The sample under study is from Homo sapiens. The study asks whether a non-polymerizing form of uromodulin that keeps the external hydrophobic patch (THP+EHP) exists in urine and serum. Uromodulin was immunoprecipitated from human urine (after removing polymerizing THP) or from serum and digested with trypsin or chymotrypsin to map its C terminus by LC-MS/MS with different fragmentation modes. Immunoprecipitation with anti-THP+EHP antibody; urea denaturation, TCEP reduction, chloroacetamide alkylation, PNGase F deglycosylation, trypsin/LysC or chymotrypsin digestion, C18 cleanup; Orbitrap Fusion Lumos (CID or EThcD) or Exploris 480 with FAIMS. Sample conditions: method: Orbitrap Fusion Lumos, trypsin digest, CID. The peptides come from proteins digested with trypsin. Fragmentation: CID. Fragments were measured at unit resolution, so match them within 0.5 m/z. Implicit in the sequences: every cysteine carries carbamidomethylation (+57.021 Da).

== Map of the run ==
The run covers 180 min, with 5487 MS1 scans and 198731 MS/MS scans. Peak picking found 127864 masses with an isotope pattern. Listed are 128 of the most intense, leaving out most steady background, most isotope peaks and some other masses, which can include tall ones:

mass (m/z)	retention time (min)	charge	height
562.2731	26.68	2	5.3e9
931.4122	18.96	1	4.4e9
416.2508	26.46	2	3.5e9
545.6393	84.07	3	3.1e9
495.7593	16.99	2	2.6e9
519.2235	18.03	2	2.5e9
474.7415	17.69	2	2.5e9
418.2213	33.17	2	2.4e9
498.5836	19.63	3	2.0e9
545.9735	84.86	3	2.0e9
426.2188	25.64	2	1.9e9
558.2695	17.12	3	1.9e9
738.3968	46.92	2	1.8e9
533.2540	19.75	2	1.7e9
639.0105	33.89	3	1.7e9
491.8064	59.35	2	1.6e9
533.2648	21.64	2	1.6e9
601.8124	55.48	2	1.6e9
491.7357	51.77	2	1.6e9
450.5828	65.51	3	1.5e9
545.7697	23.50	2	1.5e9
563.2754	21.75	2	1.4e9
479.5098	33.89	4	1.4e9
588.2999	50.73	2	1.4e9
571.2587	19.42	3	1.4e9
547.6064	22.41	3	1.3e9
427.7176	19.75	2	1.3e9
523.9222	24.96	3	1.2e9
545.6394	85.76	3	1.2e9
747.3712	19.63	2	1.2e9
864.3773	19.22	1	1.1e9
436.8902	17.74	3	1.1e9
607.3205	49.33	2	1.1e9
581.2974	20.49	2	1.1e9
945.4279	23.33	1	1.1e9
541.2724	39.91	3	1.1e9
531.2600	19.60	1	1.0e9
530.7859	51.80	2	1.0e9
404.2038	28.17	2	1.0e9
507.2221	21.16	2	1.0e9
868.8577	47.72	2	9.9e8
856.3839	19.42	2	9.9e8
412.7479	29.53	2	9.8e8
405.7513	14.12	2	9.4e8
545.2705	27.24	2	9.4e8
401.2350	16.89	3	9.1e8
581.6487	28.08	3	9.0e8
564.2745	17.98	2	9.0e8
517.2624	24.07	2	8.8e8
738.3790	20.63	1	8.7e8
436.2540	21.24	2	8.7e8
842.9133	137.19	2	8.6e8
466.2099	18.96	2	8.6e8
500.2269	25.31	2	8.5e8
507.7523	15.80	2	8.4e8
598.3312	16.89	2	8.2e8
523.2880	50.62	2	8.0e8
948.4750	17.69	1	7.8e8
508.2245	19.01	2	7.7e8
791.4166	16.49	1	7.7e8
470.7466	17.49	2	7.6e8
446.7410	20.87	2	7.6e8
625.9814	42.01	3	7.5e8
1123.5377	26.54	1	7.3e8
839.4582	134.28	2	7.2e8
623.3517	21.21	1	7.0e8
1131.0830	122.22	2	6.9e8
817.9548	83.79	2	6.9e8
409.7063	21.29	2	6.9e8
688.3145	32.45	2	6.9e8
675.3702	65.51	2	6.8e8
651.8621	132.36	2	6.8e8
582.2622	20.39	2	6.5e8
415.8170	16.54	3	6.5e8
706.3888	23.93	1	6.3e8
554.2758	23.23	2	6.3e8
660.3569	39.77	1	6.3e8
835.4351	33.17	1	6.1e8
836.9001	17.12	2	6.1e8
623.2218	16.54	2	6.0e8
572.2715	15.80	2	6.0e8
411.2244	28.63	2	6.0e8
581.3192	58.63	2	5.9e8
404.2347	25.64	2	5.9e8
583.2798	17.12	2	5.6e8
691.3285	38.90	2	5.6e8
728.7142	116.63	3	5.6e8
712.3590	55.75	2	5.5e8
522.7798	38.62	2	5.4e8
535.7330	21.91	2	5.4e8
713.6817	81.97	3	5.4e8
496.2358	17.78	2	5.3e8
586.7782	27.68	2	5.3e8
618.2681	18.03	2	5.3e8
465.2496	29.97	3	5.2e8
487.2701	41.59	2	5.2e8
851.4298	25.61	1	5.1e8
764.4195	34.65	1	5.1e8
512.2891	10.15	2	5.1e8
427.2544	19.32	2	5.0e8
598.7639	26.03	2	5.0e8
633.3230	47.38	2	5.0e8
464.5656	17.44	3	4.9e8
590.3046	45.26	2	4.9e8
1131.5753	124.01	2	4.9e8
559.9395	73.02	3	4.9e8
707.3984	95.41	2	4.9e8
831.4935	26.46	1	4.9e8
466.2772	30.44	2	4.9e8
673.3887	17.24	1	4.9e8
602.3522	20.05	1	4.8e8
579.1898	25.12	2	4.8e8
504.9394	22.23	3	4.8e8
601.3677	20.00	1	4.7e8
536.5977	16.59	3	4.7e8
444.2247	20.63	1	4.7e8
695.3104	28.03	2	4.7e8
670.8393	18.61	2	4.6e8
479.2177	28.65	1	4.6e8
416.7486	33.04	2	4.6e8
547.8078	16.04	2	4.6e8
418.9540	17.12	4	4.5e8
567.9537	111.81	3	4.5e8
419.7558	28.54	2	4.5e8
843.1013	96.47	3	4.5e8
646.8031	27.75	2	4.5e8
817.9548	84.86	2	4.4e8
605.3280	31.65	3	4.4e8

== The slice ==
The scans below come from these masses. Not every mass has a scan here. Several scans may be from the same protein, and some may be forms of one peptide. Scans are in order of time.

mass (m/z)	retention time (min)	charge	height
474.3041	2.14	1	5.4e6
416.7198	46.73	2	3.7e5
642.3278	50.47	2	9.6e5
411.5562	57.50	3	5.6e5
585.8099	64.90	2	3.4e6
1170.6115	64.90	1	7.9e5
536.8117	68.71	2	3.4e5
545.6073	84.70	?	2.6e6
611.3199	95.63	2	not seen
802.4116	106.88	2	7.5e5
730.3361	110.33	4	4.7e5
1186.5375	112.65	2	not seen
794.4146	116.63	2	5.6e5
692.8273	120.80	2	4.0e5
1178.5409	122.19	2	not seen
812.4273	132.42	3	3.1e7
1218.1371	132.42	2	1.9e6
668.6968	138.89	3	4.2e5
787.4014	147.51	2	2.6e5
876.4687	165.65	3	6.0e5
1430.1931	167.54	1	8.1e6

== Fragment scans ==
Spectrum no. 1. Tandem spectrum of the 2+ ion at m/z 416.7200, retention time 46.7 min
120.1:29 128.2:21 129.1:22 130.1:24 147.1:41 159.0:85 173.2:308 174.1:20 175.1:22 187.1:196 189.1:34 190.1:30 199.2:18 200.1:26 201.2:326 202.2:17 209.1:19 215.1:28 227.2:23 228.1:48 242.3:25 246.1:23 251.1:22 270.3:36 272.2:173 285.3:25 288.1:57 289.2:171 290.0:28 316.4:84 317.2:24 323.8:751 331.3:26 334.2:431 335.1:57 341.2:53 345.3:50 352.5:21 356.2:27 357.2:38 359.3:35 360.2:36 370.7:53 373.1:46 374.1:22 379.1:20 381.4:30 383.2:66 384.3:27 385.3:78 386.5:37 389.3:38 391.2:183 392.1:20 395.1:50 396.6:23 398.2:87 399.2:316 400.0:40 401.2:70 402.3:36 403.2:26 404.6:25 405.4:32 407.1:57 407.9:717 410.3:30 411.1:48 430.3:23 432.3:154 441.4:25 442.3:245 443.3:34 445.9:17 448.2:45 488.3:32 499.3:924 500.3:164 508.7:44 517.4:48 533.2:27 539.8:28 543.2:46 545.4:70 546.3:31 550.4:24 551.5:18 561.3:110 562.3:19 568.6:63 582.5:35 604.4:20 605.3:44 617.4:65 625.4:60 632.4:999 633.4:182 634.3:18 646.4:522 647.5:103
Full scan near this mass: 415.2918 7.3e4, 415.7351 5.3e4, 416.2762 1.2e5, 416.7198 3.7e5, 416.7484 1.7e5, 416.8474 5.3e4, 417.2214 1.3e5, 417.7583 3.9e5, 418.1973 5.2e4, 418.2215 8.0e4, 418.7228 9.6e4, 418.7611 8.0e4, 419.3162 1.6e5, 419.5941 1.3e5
Shortlist: {"DAFGGLPR": "99%"}
Annotated peaks:
y5	499.3
y6++	323.8
parent-H2O++	407.9
y6	646.4
b3	334.2
y4	442.3
b2	187.1
b4	391.2
y2	272.2
y5 isotope	500.3
b6	561.3
y6 isotope	647.5
a2	159.0
y3	385.3
b4-H2O	373.1
b6-H2O	543.2
b5	448.2
y4 isotope	443.3
Imm-F	120.1
y1	175.1
b4 isotope	392.1
b6 isotope	562.3

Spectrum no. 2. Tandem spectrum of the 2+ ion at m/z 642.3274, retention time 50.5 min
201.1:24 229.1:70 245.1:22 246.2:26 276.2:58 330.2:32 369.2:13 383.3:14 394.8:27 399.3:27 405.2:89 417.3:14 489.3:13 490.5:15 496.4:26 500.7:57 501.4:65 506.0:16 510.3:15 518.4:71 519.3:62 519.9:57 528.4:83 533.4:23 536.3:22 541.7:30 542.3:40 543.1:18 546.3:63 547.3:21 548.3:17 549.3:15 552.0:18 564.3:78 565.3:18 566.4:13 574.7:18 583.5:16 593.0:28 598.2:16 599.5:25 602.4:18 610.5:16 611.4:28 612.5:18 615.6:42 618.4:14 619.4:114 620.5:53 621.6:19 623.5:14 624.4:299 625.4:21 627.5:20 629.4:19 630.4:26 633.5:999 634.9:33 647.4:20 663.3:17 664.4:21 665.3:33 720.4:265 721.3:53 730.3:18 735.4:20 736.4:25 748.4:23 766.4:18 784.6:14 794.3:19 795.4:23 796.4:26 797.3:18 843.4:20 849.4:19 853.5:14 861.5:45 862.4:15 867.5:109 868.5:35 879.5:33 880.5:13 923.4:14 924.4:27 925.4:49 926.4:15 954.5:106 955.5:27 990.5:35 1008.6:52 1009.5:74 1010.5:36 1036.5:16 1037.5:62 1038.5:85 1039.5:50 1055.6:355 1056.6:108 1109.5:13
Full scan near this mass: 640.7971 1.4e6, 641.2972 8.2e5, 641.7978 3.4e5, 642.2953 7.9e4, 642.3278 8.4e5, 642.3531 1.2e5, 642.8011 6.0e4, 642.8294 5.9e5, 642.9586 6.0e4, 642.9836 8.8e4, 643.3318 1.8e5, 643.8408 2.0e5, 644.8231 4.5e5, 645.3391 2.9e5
Shortlist: {"VETSFTTLETR": "99%"}
Annotated peaks:
parent-H2O++	633.5
y9	1055.6
y6	720.4
y5	619.4
y7	867.5
y9 isotope	1056.6
y8	954.5
y3	405.2
y9-NH3	1038.5
y9++	528.4
b5	564.3
y4	518.4
b2	229.1
b5-H2O	546.3
y9-H2O	1037.5
y2	276.2
y6 isotope	721.3
y5 isotope	620.5
b9	1008.6
y9-NH3 isotope	1039.5
b8-H2O	861.5
y7 isotope	868.5
b9-H2O	990.5
b8	879.5
b6	665.3
b3	330.2
b4-H2O	399.3
y8 isotope	955.5
a2	201.1
b7-H2O	748.4
a5	536.3
b5-H2O isotope	547.3
b5 isotope	565.3
b8-H2O isotope	862.4
b8 isotope	880.5

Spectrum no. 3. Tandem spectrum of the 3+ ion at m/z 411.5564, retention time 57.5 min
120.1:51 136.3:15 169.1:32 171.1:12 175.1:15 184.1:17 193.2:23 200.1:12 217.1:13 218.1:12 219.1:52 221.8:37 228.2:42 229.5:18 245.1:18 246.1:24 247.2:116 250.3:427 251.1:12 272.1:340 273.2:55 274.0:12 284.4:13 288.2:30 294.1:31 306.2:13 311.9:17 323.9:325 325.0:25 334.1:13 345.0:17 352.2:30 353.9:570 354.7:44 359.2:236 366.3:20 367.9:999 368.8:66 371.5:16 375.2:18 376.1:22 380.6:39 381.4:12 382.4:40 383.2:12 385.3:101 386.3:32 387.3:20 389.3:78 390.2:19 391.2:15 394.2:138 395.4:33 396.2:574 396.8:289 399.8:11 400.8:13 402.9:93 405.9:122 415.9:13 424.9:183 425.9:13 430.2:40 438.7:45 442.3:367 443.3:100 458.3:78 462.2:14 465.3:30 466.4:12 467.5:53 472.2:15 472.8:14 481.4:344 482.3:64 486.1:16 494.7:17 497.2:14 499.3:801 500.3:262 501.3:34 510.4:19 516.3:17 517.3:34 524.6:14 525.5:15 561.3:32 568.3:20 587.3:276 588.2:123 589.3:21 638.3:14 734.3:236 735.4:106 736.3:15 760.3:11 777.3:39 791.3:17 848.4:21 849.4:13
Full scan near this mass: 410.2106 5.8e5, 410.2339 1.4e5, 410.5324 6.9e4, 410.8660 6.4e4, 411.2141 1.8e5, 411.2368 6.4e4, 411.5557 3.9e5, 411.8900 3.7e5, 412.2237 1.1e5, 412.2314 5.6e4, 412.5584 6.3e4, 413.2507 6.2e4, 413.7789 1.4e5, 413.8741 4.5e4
Relative to scan 1, this peptide measures about 400.22 Da heavier. Shared peaks include that scan's y2, y3, y4, y5 and y6++. Shifted by that mass: that scan's b2 to 587.3 (b5 here), b3 to 734.3 (b6 here), b5 to 848.4 (b8 here).
Shortlist: {"FRPDAFGGLPR": "99%"}
Annotated peaks:
b6++	367.9
y5	499.3
b7++	396.2
y5++	250.3
y4	442.3
b9++	481.4
y2	272.1
y6++	323.9
b5	587.3
y5 isotope	500.3
y7++	359.2
b6	734.3
b8++	424.9
b5 isotope	588.2
parent-H2O+++	405.9
b6 isotope	735.4
y3	385.3
y4 isotope	443.3
y3 isotope	386.3
b5++	294.1
y9++	465.3
b8	848.4
b8 isotope	849.4

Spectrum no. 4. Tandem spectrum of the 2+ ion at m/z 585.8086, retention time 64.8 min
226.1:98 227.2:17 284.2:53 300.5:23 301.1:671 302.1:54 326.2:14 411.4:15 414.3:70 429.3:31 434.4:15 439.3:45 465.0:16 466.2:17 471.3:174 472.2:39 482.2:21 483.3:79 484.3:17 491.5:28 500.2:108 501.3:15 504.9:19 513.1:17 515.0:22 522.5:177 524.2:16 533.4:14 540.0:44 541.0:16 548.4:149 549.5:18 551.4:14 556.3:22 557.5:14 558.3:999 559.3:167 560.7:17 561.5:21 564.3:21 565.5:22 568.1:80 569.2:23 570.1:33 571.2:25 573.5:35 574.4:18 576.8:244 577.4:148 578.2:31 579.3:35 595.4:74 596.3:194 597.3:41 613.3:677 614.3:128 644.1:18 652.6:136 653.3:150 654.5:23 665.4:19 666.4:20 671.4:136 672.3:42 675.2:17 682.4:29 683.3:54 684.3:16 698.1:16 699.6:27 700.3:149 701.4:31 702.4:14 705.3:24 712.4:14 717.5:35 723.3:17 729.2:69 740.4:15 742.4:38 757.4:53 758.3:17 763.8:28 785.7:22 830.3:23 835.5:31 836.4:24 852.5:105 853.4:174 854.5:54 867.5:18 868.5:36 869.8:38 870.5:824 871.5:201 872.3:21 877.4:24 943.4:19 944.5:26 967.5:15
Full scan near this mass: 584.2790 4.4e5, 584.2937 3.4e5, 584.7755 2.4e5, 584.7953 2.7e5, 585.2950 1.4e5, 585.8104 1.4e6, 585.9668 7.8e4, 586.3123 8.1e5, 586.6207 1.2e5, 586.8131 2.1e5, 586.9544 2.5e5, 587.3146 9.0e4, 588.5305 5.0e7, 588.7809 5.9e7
Shortlist: {"LSNNALSGLPQG": "99%"}
Annotated peaks:
y6	558.3
b9	870.5
b6	613.3
y3	301.1
parent-H2O++	576.8
b9 isotope	871.5
b6-NH3	596.3
b9-NH3	853.4
y5	471.3
y6 isotope	559.3
y7-H2O	653.3
b7	700.3
y7	671.4
b6 isotope	614.3
b5	500.2
b9-H2O	852.5
b5-NH3	483.3
b6-H2O	595.4
y4	414.3
b7-NH3	683.3
b9-NH3 isotope	854.5
y3-NH3	284.2
b8	757.4
b6-NH3 isotope	597.3
y8	742.4
b7 isotope	701.4
b4	429.3
b7-H2O	682.4
y7-H2O isotope	654.5
b5-H2O	482.2
b5-NH3 isotope	484.3
b8 isotope	758.3
b7-NH3 isotope	684.3
b5 isotope	501.3

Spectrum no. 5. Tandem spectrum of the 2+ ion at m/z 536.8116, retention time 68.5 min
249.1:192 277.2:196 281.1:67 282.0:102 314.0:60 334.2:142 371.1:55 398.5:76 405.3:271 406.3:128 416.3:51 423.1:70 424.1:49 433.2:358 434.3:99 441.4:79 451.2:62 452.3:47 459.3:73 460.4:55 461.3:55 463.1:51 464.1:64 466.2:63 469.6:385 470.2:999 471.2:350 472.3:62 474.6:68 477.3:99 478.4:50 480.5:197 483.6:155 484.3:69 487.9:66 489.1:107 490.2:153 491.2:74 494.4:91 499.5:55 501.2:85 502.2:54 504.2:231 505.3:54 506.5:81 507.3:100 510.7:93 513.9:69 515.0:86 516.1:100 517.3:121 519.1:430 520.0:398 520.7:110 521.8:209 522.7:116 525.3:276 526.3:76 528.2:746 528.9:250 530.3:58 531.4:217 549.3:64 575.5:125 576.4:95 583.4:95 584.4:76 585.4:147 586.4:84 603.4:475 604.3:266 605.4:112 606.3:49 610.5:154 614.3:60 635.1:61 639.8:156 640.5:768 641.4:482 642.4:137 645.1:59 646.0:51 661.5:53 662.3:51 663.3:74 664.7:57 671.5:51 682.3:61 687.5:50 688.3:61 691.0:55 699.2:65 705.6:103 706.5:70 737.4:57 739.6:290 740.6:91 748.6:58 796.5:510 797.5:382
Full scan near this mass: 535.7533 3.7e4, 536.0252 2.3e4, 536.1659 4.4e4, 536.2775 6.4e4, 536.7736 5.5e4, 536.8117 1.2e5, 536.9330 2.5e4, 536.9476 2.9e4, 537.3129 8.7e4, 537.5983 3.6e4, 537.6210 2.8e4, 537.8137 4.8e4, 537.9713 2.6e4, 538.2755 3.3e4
Shortlist: {"LYGVGLPTPR": "99%"}
Annotated peaks:
y4	470.2
y6	640.5
parent-H2O++	528.2
y8	796.5
b6	603.4
b4	433.2
y4 isotope	471.2
y7	739.6
a4	405.3
b2	277.2
a2	249.1
b5	490.2
b6-H2O	585.4
b3	334.2
b4 isotope	434.3
y5	583.4
y7 isotope	740.6

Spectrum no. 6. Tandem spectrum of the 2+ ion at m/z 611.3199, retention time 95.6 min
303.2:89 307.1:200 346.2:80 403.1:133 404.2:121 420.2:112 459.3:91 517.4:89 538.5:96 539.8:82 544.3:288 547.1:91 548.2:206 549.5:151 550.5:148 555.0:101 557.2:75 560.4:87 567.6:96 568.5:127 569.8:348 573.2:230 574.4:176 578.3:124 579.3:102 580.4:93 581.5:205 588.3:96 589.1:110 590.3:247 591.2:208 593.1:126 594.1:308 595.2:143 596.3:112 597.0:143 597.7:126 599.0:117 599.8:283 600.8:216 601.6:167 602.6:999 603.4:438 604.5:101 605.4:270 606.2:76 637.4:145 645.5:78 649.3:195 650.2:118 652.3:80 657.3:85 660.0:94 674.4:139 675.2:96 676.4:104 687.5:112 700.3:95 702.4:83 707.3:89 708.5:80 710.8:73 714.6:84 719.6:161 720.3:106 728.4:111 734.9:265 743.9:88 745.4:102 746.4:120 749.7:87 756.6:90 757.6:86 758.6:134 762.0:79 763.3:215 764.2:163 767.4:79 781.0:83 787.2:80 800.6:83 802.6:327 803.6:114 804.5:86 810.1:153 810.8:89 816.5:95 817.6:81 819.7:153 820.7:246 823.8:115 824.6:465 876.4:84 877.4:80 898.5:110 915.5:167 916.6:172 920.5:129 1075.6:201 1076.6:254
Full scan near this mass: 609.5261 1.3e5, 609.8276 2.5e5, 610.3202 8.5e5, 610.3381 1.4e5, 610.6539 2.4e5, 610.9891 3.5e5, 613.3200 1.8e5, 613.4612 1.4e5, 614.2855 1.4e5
Shortlist: {"VVFLNTQLCQ": "99%"}
Annotated peaks:
parent-H2O++	602.6
b7	802.6
b5	573.2
y6	763.3
y4	548.2
b9	1075.6
y2	307.1
y5	649.3
b8	915.5
b6	674.4
y3-NH3	403.1
b7 isotope	803.6
y3	420.2
b8-NH3	898.5
b4	459.3
b6-NH3	657.3
y7	876.4
b3	346.2

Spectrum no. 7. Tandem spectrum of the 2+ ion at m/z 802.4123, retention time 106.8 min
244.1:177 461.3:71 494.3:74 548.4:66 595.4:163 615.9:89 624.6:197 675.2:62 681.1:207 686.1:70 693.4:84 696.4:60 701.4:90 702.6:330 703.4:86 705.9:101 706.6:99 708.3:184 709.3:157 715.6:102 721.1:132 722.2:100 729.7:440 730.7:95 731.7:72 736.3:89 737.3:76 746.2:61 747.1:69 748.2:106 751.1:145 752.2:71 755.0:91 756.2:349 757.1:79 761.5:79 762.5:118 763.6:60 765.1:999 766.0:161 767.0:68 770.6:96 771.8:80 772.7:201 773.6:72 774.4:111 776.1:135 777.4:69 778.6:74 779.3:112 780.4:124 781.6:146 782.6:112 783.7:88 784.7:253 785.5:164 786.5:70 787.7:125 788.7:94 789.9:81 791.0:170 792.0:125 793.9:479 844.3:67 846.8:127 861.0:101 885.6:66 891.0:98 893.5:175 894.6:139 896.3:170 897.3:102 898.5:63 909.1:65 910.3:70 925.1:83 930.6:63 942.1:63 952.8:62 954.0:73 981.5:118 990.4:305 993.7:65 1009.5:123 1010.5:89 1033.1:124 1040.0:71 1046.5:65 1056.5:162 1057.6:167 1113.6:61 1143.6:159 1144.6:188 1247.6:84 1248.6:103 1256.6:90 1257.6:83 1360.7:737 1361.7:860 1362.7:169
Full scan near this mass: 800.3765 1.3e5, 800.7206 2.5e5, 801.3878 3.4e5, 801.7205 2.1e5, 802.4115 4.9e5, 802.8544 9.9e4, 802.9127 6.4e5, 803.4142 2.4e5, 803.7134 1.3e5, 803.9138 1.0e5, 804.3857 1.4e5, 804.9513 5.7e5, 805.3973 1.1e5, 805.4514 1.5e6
Shortlist: {"SLM(ox)LSYNAITHLPAG": "99%"}
Annotated peaks:
b14++	765.1
b12	1360.7
parent-H2O++	793.9
b13++	729.7
y13++	702.6
y7	708.3
y3	244.1
y9	893.5
y6	595.4
y10	1056.5
y11	1143.6
b9	1009.5
a9	981.5
y8	779.3
y12	1256.6
b9 isotope	1010.5
b6-H2O or y13-H2O++	693.4
b11	1247.6
y12 isotope	1257.6
y8-H2O	761.5
y5	494.3
b4	461.3
b5	548.4

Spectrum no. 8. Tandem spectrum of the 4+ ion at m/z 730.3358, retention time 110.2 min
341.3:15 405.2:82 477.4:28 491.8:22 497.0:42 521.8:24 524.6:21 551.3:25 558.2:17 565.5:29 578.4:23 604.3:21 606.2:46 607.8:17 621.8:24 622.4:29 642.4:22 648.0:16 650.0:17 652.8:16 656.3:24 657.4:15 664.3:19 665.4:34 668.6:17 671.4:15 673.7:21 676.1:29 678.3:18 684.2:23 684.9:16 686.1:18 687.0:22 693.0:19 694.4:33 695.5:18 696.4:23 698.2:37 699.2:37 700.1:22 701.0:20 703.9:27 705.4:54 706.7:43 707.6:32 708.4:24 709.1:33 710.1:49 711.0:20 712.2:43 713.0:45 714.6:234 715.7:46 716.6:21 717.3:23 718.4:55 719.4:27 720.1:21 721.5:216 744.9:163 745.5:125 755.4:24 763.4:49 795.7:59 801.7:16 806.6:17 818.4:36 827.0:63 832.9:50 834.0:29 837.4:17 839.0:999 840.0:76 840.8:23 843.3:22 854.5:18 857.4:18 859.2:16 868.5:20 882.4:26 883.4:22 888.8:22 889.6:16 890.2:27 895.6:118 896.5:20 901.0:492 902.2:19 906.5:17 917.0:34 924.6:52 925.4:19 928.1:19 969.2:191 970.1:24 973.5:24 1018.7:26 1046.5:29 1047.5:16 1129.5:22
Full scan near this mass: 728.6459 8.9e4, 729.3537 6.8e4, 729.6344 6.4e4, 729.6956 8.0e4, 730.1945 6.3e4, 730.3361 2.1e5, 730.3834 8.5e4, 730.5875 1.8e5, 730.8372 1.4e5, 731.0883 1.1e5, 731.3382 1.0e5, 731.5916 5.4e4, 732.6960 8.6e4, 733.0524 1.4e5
Shortlist: {"M(ox)AWPEDHVFISTPSFN(deam)YTGRDFQR": "80%", "M(ox)AWPEDHVFISTPSFNYTGRDFQ(deam)R": "10%"}
Positional isomers that this scan does not fully resolve.
Annotated peaks (first sequence):
y14++ or y21+++	839.0
y22+++	901.0
y5	721.5
y16++	969.2
y12++	744.9
y15++	895.6
b3	405.2
b9	1129.5

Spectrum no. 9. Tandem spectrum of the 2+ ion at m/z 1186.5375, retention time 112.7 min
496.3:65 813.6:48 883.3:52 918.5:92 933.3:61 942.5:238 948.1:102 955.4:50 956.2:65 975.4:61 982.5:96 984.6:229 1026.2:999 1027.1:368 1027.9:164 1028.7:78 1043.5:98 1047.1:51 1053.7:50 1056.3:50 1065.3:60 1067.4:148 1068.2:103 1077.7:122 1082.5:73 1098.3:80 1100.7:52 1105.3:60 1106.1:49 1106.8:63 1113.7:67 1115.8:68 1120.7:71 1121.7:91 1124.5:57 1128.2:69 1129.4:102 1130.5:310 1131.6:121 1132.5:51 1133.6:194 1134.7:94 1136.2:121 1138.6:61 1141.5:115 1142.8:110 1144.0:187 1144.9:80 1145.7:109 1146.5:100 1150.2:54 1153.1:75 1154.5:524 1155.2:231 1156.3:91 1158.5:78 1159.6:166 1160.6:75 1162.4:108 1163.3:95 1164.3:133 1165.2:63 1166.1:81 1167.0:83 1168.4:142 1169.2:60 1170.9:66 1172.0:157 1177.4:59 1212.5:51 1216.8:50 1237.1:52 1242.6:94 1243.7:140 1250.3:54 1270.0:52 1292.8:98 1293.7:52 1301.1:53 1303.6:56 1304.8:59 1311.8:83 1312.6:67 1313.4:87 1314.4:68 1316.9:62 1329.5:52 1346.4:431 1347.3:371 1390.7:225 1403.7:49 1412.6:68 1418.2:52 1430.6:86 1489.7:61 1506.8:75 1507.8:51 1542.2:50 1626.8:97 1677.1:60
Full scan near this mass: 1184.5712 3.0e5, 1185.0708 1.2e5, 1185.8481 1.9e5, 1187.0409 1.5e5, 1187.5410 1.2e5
Shortlist: {"M(ox)AWPEDHVFISTPSFN(deam)YTGR": "90%"}
Annotated peaks:
y10	1130.5
y8	942.5
y17++	984.6
y12	1390.7
y11	1243.7
y18++	1077.7
y10 isotope	1131.6
b9	1129.4
y9	1043.5
y14	1626.8
b8	982.5
b10	1242.6
b12	1430.6
b12-H2O	1412.6
y4	496.3
y13	1489.7
b11	1329.5
b7	883.3

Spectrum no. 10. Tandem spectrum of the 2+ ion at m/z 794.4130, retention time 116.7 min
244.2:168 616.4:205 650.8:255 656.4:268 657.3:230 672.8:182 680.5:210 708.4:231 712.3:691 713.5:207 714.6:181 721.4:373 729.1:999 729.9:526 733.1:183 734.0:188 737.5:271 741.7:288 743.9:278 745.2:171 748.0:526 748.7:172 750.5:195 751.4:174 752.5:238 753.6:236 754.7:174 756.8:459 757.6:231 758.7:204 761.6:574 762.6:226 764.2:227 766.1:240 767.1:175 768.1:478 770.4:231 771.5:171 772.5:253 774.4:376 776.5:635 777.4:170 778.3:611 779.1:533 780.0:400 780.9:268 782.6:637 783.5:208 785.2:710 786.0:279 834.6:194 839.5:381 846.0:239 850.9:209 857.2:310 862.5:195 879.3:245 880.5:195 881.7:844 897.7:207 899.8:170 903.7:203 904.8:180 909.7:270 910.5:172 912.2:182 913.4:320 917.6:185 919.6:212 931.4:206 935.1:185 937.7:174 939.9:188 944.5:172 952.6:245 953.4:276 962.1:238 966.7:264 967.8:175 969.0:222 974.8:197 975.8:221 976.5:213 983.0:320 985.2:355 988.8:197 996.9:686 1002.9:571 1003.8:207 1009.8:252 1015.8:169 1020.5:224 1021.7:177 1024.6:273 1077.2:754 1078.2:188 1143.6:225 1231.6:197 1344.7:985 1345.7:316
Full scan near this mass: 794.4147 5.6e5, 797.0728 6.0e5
Compared with scan 7, the neutral mass is about 16.00 Da lighter. Shared peaks include that scan's y3, y7 and y11. Moved by the same mass, divided by the ion's charge: scan 7's b11 to 1231.6, b12 to 1344.7, b13++ to 721.4.
Shortlist: {"SLMLSYNAITHLPAG": "98%"}
Annotated peaks:
b12	1344.7
parent-H2O++	785.2
b13++	721.4
b12 isotope	1345.7
y7	708.4
y11	1143.6
b9-NH3	976.5
b11	1231.6
y3	244.2

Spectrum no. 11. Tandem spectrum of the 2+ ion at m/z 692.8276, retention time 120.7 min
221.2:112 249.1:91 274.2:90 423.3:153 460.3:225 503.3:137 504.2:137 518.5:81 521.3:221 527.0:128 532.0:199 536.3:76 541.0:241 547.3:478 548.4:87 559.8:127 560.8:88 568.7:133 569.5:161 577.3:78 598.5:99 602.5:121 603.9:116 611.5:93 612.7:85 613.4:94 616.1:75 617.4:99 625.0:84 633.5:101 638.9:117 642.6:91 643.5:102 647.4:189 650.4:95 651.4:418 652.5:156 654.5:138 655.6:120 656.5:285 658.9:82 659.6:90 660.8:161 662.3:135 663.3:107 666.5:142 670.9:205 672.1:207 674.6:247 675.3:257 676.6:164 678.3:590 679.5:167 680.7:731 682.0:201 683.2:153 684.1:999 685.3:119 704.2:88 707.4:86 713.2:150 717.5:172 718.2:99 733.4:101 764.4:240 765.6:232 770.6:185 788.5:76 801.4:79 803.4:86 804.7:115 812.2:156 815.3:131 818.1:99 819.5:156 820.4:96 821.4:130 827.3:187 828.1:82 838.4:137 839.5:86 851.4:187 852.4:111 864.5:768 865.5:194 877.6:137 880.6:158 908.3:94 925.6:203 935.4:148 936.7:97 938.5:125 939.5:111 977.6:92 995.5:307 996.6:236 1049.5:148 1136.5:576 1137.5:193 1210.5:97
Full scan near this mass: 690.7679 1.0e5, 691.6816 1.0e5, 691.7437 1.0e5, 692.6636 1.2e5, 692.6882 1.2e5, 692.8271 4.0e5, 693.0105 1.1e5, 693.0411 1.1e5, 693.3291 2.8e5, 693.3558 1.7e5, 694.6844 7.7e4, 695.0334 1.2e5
Shortlist: {"TFSNAWMSWVR": "99%"}
Annotated peaks:
parent-H2O++	684.1
y6	864.5
y5	678.3
y9	1136.5
y4	547.3
y3	460.3
b5	521.3
y6 isotope	865.5
y9 isotope	1137.5
y5 isotope	679.5
y7	935.4
y8	1049.5
b5-NH3	504.2
b5-H2O	503.3
b7	838.4
b7-NH3	821.4
a2	221.2
b10	1210.5
b2	249.1
y2	274.2
y4 isotope	548.4
b6	707.4
b7 isotope	839.5

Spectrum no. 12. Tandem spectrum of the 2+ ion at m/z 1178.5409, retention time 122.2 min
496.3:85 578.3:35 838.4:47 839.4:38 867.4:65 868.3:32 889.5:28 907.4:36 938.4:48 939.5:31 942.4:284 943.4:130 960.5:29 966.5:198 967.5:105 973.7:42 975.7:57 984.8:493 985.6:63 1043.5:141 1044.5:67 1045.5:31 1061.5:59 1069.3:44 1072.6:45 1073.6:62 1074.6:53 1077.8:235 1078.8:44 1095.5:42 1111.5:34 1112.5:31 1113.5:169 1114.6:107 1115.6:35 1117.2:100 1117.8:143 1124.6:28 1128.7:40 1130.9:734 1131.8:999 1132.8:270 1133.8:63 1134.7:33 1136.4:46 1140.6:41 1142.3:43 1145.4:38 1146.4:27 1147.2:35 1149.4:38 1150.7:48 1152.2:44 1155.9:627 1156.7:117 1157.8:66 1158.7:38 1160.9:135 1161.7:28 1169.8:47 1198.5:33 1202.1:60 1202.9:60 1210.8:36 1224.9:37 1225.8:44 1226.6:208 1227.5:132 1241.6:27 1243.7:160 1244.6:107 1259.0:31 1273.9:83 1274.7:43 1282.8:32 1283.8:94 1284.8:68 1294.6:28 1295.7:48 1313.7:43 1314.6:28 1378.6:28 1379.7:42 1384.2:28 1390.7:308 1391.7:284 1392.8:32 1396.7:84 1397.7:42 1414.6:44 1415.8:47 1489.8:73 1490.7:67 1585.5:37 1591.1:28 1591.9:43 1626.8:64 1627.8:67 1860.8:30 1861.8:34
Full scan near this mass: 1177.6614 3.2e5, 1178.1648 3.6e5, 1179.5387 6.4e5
Compared with scan 9, the neutral mass is about 15.99 Da lighter. The peaks in common include that scan's y8, y9, y11, y12, y13, y14, y17++ and y18++. Shifted by that mass: scan 9's b7 to 867.4, b8 to 966.5, b9 to 1113.5, b10 to 1226.6, b11 to 1313.7.
Shortlist: {"MAWPEDHVFISTPSFN(deam)YTGR": "95%"}
Annotated peaks:
y17++	984.8
y12	1390.7
y8	942.4
y12 isotope	1391.7
y18++	1077.8
b10	1226.6
b8	966.5
b9	1113.5
y11	1243.7
y9	1043.5
b10 isotope	1227.5
y8 isotope	943.4
y11 isotope	1244.6
b9 isotope	1114.6
b8 isotope	967.5
y4	496.3
b12-H2O	1396.7
y13	1489.8
y13 isotope	1490.7
y9 isotope	1044.5
y14 isotope	1627.8
b7	867.4
y14	1626.8
a8	938.4
b11-H2O	1295.7
b12 isotope	1415.8
b12	1414.6
b11	1313.7
b9-H2O	1095.5
b12-H2O isotope	1397.7
b16 isotope	1861.8
b7 isotope	868.3
b16	1860.8
b11 isotope	1314.6

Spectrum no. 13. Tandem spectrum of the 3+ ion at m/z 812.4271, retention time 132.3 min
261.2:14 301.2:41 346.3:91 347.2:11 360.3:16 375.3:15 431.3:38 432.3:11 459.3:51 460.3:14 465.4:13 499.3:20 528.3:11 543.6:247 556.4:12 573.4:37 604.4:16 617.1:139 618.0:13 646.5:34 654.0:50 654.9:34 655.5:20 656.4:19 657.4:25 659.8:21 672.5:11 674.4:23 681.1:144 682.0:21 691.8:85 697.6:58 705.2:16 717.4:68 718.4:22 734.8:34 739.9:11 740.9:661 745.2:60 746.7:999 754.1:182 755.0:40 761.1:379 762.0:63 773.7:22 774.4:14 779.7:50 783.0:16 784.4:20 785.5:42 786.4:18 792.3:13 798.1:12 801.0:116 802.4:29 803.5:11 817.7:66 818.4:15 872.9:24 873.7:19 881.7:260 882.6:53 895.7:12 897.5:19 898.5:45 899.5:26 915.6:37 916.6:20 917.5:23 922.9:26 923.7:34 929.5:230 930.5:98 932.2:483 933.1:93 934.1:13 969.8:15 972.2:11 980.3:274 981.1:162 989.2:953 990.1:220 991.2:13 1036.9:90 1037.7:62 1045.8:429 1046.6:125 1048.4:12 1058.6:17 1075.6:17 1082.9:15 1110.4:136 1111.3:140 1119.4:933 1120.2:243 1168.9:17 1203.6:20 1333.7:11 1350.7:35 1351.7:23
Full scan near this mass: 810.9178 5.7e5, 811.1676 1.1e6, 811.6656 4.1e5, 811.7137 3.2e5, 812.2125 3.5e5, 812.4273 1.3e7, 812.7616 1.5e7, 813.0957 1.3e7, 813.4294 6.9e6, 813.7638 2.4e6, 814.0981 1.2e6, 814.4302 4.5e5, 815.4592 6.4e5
Compared with scan 6, this peptide measures about 1213.63 Da heavier. The peaks in common include scan 6's b3, b4, b5, b6 and b8.
Shortlist: {"VVFLNTQLCQFRPDAFGGLPR": "99%"}
Annotated peaks:
y19+++	746.7
y17++	989.2
y19++	1119.4
y16++	932.2
y18++	1045.8
y13++	761.1
y17-H2O++ or y17-NH3++	980.3
y15++	881.7
y10++	543.6
y9	929.5
b12++	754.1
y12++	681.1
y11++	617.1
y19-H2O++ or y19-NH3++	1110.4
y9 isotope	930.5
b3	346.3
y18-H2O++ or y18-NH3++	1036.9
y7	717.4
y14++	817.7
b4	459.3
b8-NH3	898.5
b7-NH3	785.5
a4	431.3
b5	573.4
b8	915.6
b11	1350.7
b8-NH3 isotope	899.5
b6-NH3	657.4
b11 isotope	1351.7
b6	674.4
y7 isotope	718.4
b7-H2O	784.4
b10	1203.6
b8 isotope	916.6
b7-NH3 isotope	786.4
b4 isotope	460.3

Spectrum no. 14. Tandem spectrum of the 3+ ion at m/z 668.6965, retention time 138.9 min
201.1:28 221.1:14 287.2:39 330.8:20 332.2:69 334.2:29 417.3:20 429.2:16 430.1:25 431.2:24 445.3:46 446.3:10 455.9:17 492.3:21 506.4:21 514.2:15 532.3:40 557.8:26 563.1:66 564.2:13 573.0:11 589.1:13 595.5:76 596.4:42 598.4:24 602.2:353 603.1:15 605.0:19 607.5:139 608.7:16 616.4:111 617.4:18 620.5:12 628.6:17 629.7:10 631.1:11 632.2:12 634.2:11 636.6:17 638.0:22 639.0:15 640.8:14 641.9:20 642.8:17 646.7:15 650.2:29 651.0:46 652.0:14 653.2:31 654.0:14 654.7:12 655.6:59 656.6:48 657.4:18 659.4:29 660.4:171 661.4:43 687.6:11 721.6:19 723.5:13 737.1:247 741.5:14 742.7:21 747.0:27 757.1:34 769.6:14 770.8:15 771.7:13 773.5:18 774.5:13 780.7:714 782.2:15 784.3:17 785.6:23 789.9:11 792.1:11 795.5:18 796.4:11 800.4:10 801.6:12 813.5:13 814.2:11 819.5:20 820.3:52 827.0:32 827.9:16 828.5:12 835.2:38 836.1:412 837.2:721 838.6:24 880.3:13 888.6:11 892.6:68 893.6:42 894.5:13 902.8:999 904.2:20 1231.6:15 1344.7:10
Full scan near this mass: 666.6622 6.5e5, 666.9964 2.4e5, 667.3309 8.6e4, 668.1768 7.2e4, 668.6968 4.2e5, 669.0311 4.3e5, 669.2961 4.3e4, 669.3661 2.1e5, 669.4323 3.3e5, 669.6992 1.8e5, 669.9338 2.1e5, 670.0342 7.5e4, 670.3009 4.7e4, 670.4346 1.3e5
Shortlist: {"SLMLSYNAITHLPAGIFR": "99%"}
Annotated peaks:
y16++	902.8
y15++	837.2
y14++	780.7
y16+++	602.2
y13++	737.1
y6	660.4
b11-H2O++	607.5
b11++	616.4
b3	332.2
y12++	655.6
b4	445.3
y6 isotope	661.4
b5	532.3
b14++	757.1
b2	201.1
y11++	598.4
b15++	785.6
y4	492.3
y9++	506.4
b4 isotope	446.3

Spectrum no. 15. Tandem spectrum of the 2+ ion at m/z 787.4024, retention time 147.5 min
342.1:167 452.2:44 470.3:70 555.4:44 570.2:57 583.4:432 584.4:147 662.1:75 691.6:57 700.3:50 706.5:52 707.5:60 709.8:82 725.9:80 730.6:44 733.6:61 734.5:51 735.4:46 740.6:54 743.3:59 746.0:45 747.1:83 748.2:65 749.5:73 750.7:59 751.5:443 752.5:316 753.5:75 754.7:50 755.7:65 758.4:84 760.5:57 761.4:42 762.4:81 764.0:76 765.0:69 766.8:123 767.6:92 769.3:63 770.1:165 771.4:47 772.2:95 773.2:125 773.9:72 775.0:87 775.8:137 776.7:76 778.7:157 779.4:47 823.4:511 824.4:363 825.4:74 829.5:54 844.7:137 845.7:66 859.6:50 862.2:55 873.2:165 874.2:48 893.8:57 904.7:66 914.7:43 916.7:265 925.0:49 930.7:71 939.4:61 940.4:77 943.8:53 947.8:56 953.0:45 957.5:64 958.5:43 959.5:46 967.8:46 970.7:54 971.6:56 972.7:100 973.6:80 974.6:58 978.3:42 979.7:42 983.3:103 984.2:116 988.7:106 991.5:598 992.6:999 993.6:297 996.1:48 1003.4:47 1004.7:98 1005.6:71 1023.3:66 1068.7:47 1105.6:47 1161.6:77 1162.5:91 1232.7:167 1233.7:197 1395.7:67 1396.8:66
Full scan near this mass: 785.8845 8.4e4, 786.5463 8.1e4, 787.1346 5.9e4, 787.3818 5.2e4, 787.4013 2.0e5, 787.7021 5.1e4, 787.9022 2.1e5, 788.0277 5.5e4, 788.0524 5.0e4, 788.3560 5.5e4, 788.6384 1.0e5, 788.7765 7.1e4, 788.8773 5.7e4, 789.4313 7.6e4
Shortlist: {"DLLAGLPAPGVEVYC": "99%"}
Annotated peaks:
y9	991.5
y7	823.4
b8	751.5
b6	583.4
b13 or y12	1232.7
y2 or b3	342.1
parent-H2O++	778.7
b6 isotope	584.4
b11	1004.7
y11	1161.6
b11 isotope	1005.6
b5	470.3
b14	1395.7
b14 isotope	1396.8
y4	570.2
a6	555.4
b5-H2O	452.2

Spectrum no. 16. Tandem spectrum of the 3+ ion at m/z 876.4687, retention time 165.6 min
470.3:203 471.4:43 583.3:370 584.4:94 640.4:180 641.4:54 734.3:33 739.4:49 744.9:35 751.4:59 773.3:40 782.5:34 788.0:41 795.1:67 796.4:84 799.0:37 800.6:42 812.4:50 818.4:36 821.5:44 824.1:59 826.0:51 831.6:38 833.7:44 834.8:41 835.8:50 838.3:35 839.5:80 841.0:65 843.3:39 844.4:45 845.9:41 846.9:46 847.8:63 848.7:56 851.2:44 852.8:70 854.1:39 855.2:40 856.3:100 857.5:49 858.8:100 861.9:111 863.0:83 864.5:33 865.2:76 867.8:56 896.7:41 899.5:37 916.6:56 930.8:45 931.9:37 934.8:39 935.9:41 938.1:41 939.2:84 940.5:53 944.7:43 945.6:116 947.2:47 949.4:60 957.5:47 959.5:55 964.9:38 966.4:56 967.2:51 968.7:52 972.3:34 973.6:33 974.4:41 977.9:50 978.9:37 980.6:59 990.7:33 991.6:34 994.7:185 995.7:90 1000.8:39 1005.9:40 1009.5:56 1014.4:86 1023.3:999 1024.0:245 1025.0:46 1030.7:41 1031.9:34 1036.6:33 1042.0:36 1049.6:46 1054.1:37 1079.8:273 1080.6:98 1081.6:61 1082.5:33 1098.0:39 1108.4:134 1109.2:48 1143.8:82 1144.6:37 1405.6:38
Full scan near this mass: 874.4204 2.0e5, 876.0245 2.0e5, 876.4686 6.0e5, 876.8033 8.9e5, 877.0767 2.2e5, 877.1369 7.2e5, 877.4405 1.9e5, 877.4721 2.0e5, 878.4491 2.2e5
Compared with scan 5, this peptide measures about 1554.78 Da heavier. The peaks in common include scan 5's y4, y6, y7 and y8.
Shortlist: {"DLLAGLPAPGVEVYCLYGVGLPTPR": "99%"}
Annotated peaks:
y19++ or b20++	1023.3
y5 or b6	583.3
y20++ or b21++	1079.8
y4	470.3
b19++	994.7
y6	640.4
y21++	1108.4
y15++	861.9
y8	796.4
y17++	939.2
y22++	1143.8
b8	751.4
y9	959.5
y6 isotope	641.4
y7	739.4
y4 isotope	471.4

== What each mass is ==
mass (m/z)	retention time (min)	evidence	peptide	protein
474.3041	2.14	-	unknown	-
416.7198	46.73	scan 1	DAFGGLPR	CPN2
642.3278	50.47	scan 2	VETSFTTLETR	CPN2
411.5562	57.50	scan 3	FRPDAFGGLPR	CPN2
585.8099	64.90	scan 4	LSNNALSGLPQG	CPN2
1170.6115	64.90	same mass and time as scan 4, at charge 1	LSNNALSGLPQG	CPN2
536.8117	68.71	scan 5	LYGVGLPTPR	LCAT
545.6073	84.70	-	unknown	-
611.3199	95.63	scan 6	VVFLNTQLCQ	CPN2
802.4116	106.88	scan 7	SLM(ox)LSYNAITHLPAG	CPN2
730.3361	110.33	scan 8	M(ox)AWPEDHVFISTPSFN(deam)YTGRDFQR (site uncertain)	LCAT
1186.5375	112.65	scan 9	M(ox)AWPEDHVFISTPSFN(deam)YTGR	LCAT
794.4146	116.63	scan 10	SLMLSYNAITHLPAG	CPN2
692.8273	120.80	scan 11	TFSNAWMSWVR	IGHV3-15
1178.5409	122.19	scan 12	MAWPEDHVFISTPSFN(deam)YTGR	LCAT
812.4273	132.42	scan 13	VVFLNTQLCQFRPDAFGGLPR	CPN2
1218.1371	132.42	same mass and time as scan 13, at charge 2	VVFLNTQLCQFRPDAFGGLPR	CPN2
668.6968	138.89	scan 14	SLMLSYNAITHLPAGIFR	CPN2
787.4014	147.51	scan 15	DLLAGLPAPGVEVYC	LCAT
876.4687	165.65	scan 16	DLLAGLPAPGVEVYCLYGVGLPTPR	LCAT
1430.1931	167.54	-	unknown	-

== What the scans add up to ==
- Scans 1, 2, 3, 4, 6, 7, 10, 13 and 14: 8 peptides of Carboxypeptidase N subunit 2 (CPN2, P22792). These scans cover residues 57-67, 78-98, 200-211 and 317-334 of its 545 residues.
- Scans 5, 8, 9, 12, 15 and 16: 5 peptides of Phosphatidylcholine-sterol acyltransferase (LCAT, P04180). These scans cover residues 281-304 and 323-347 of its 440 residues.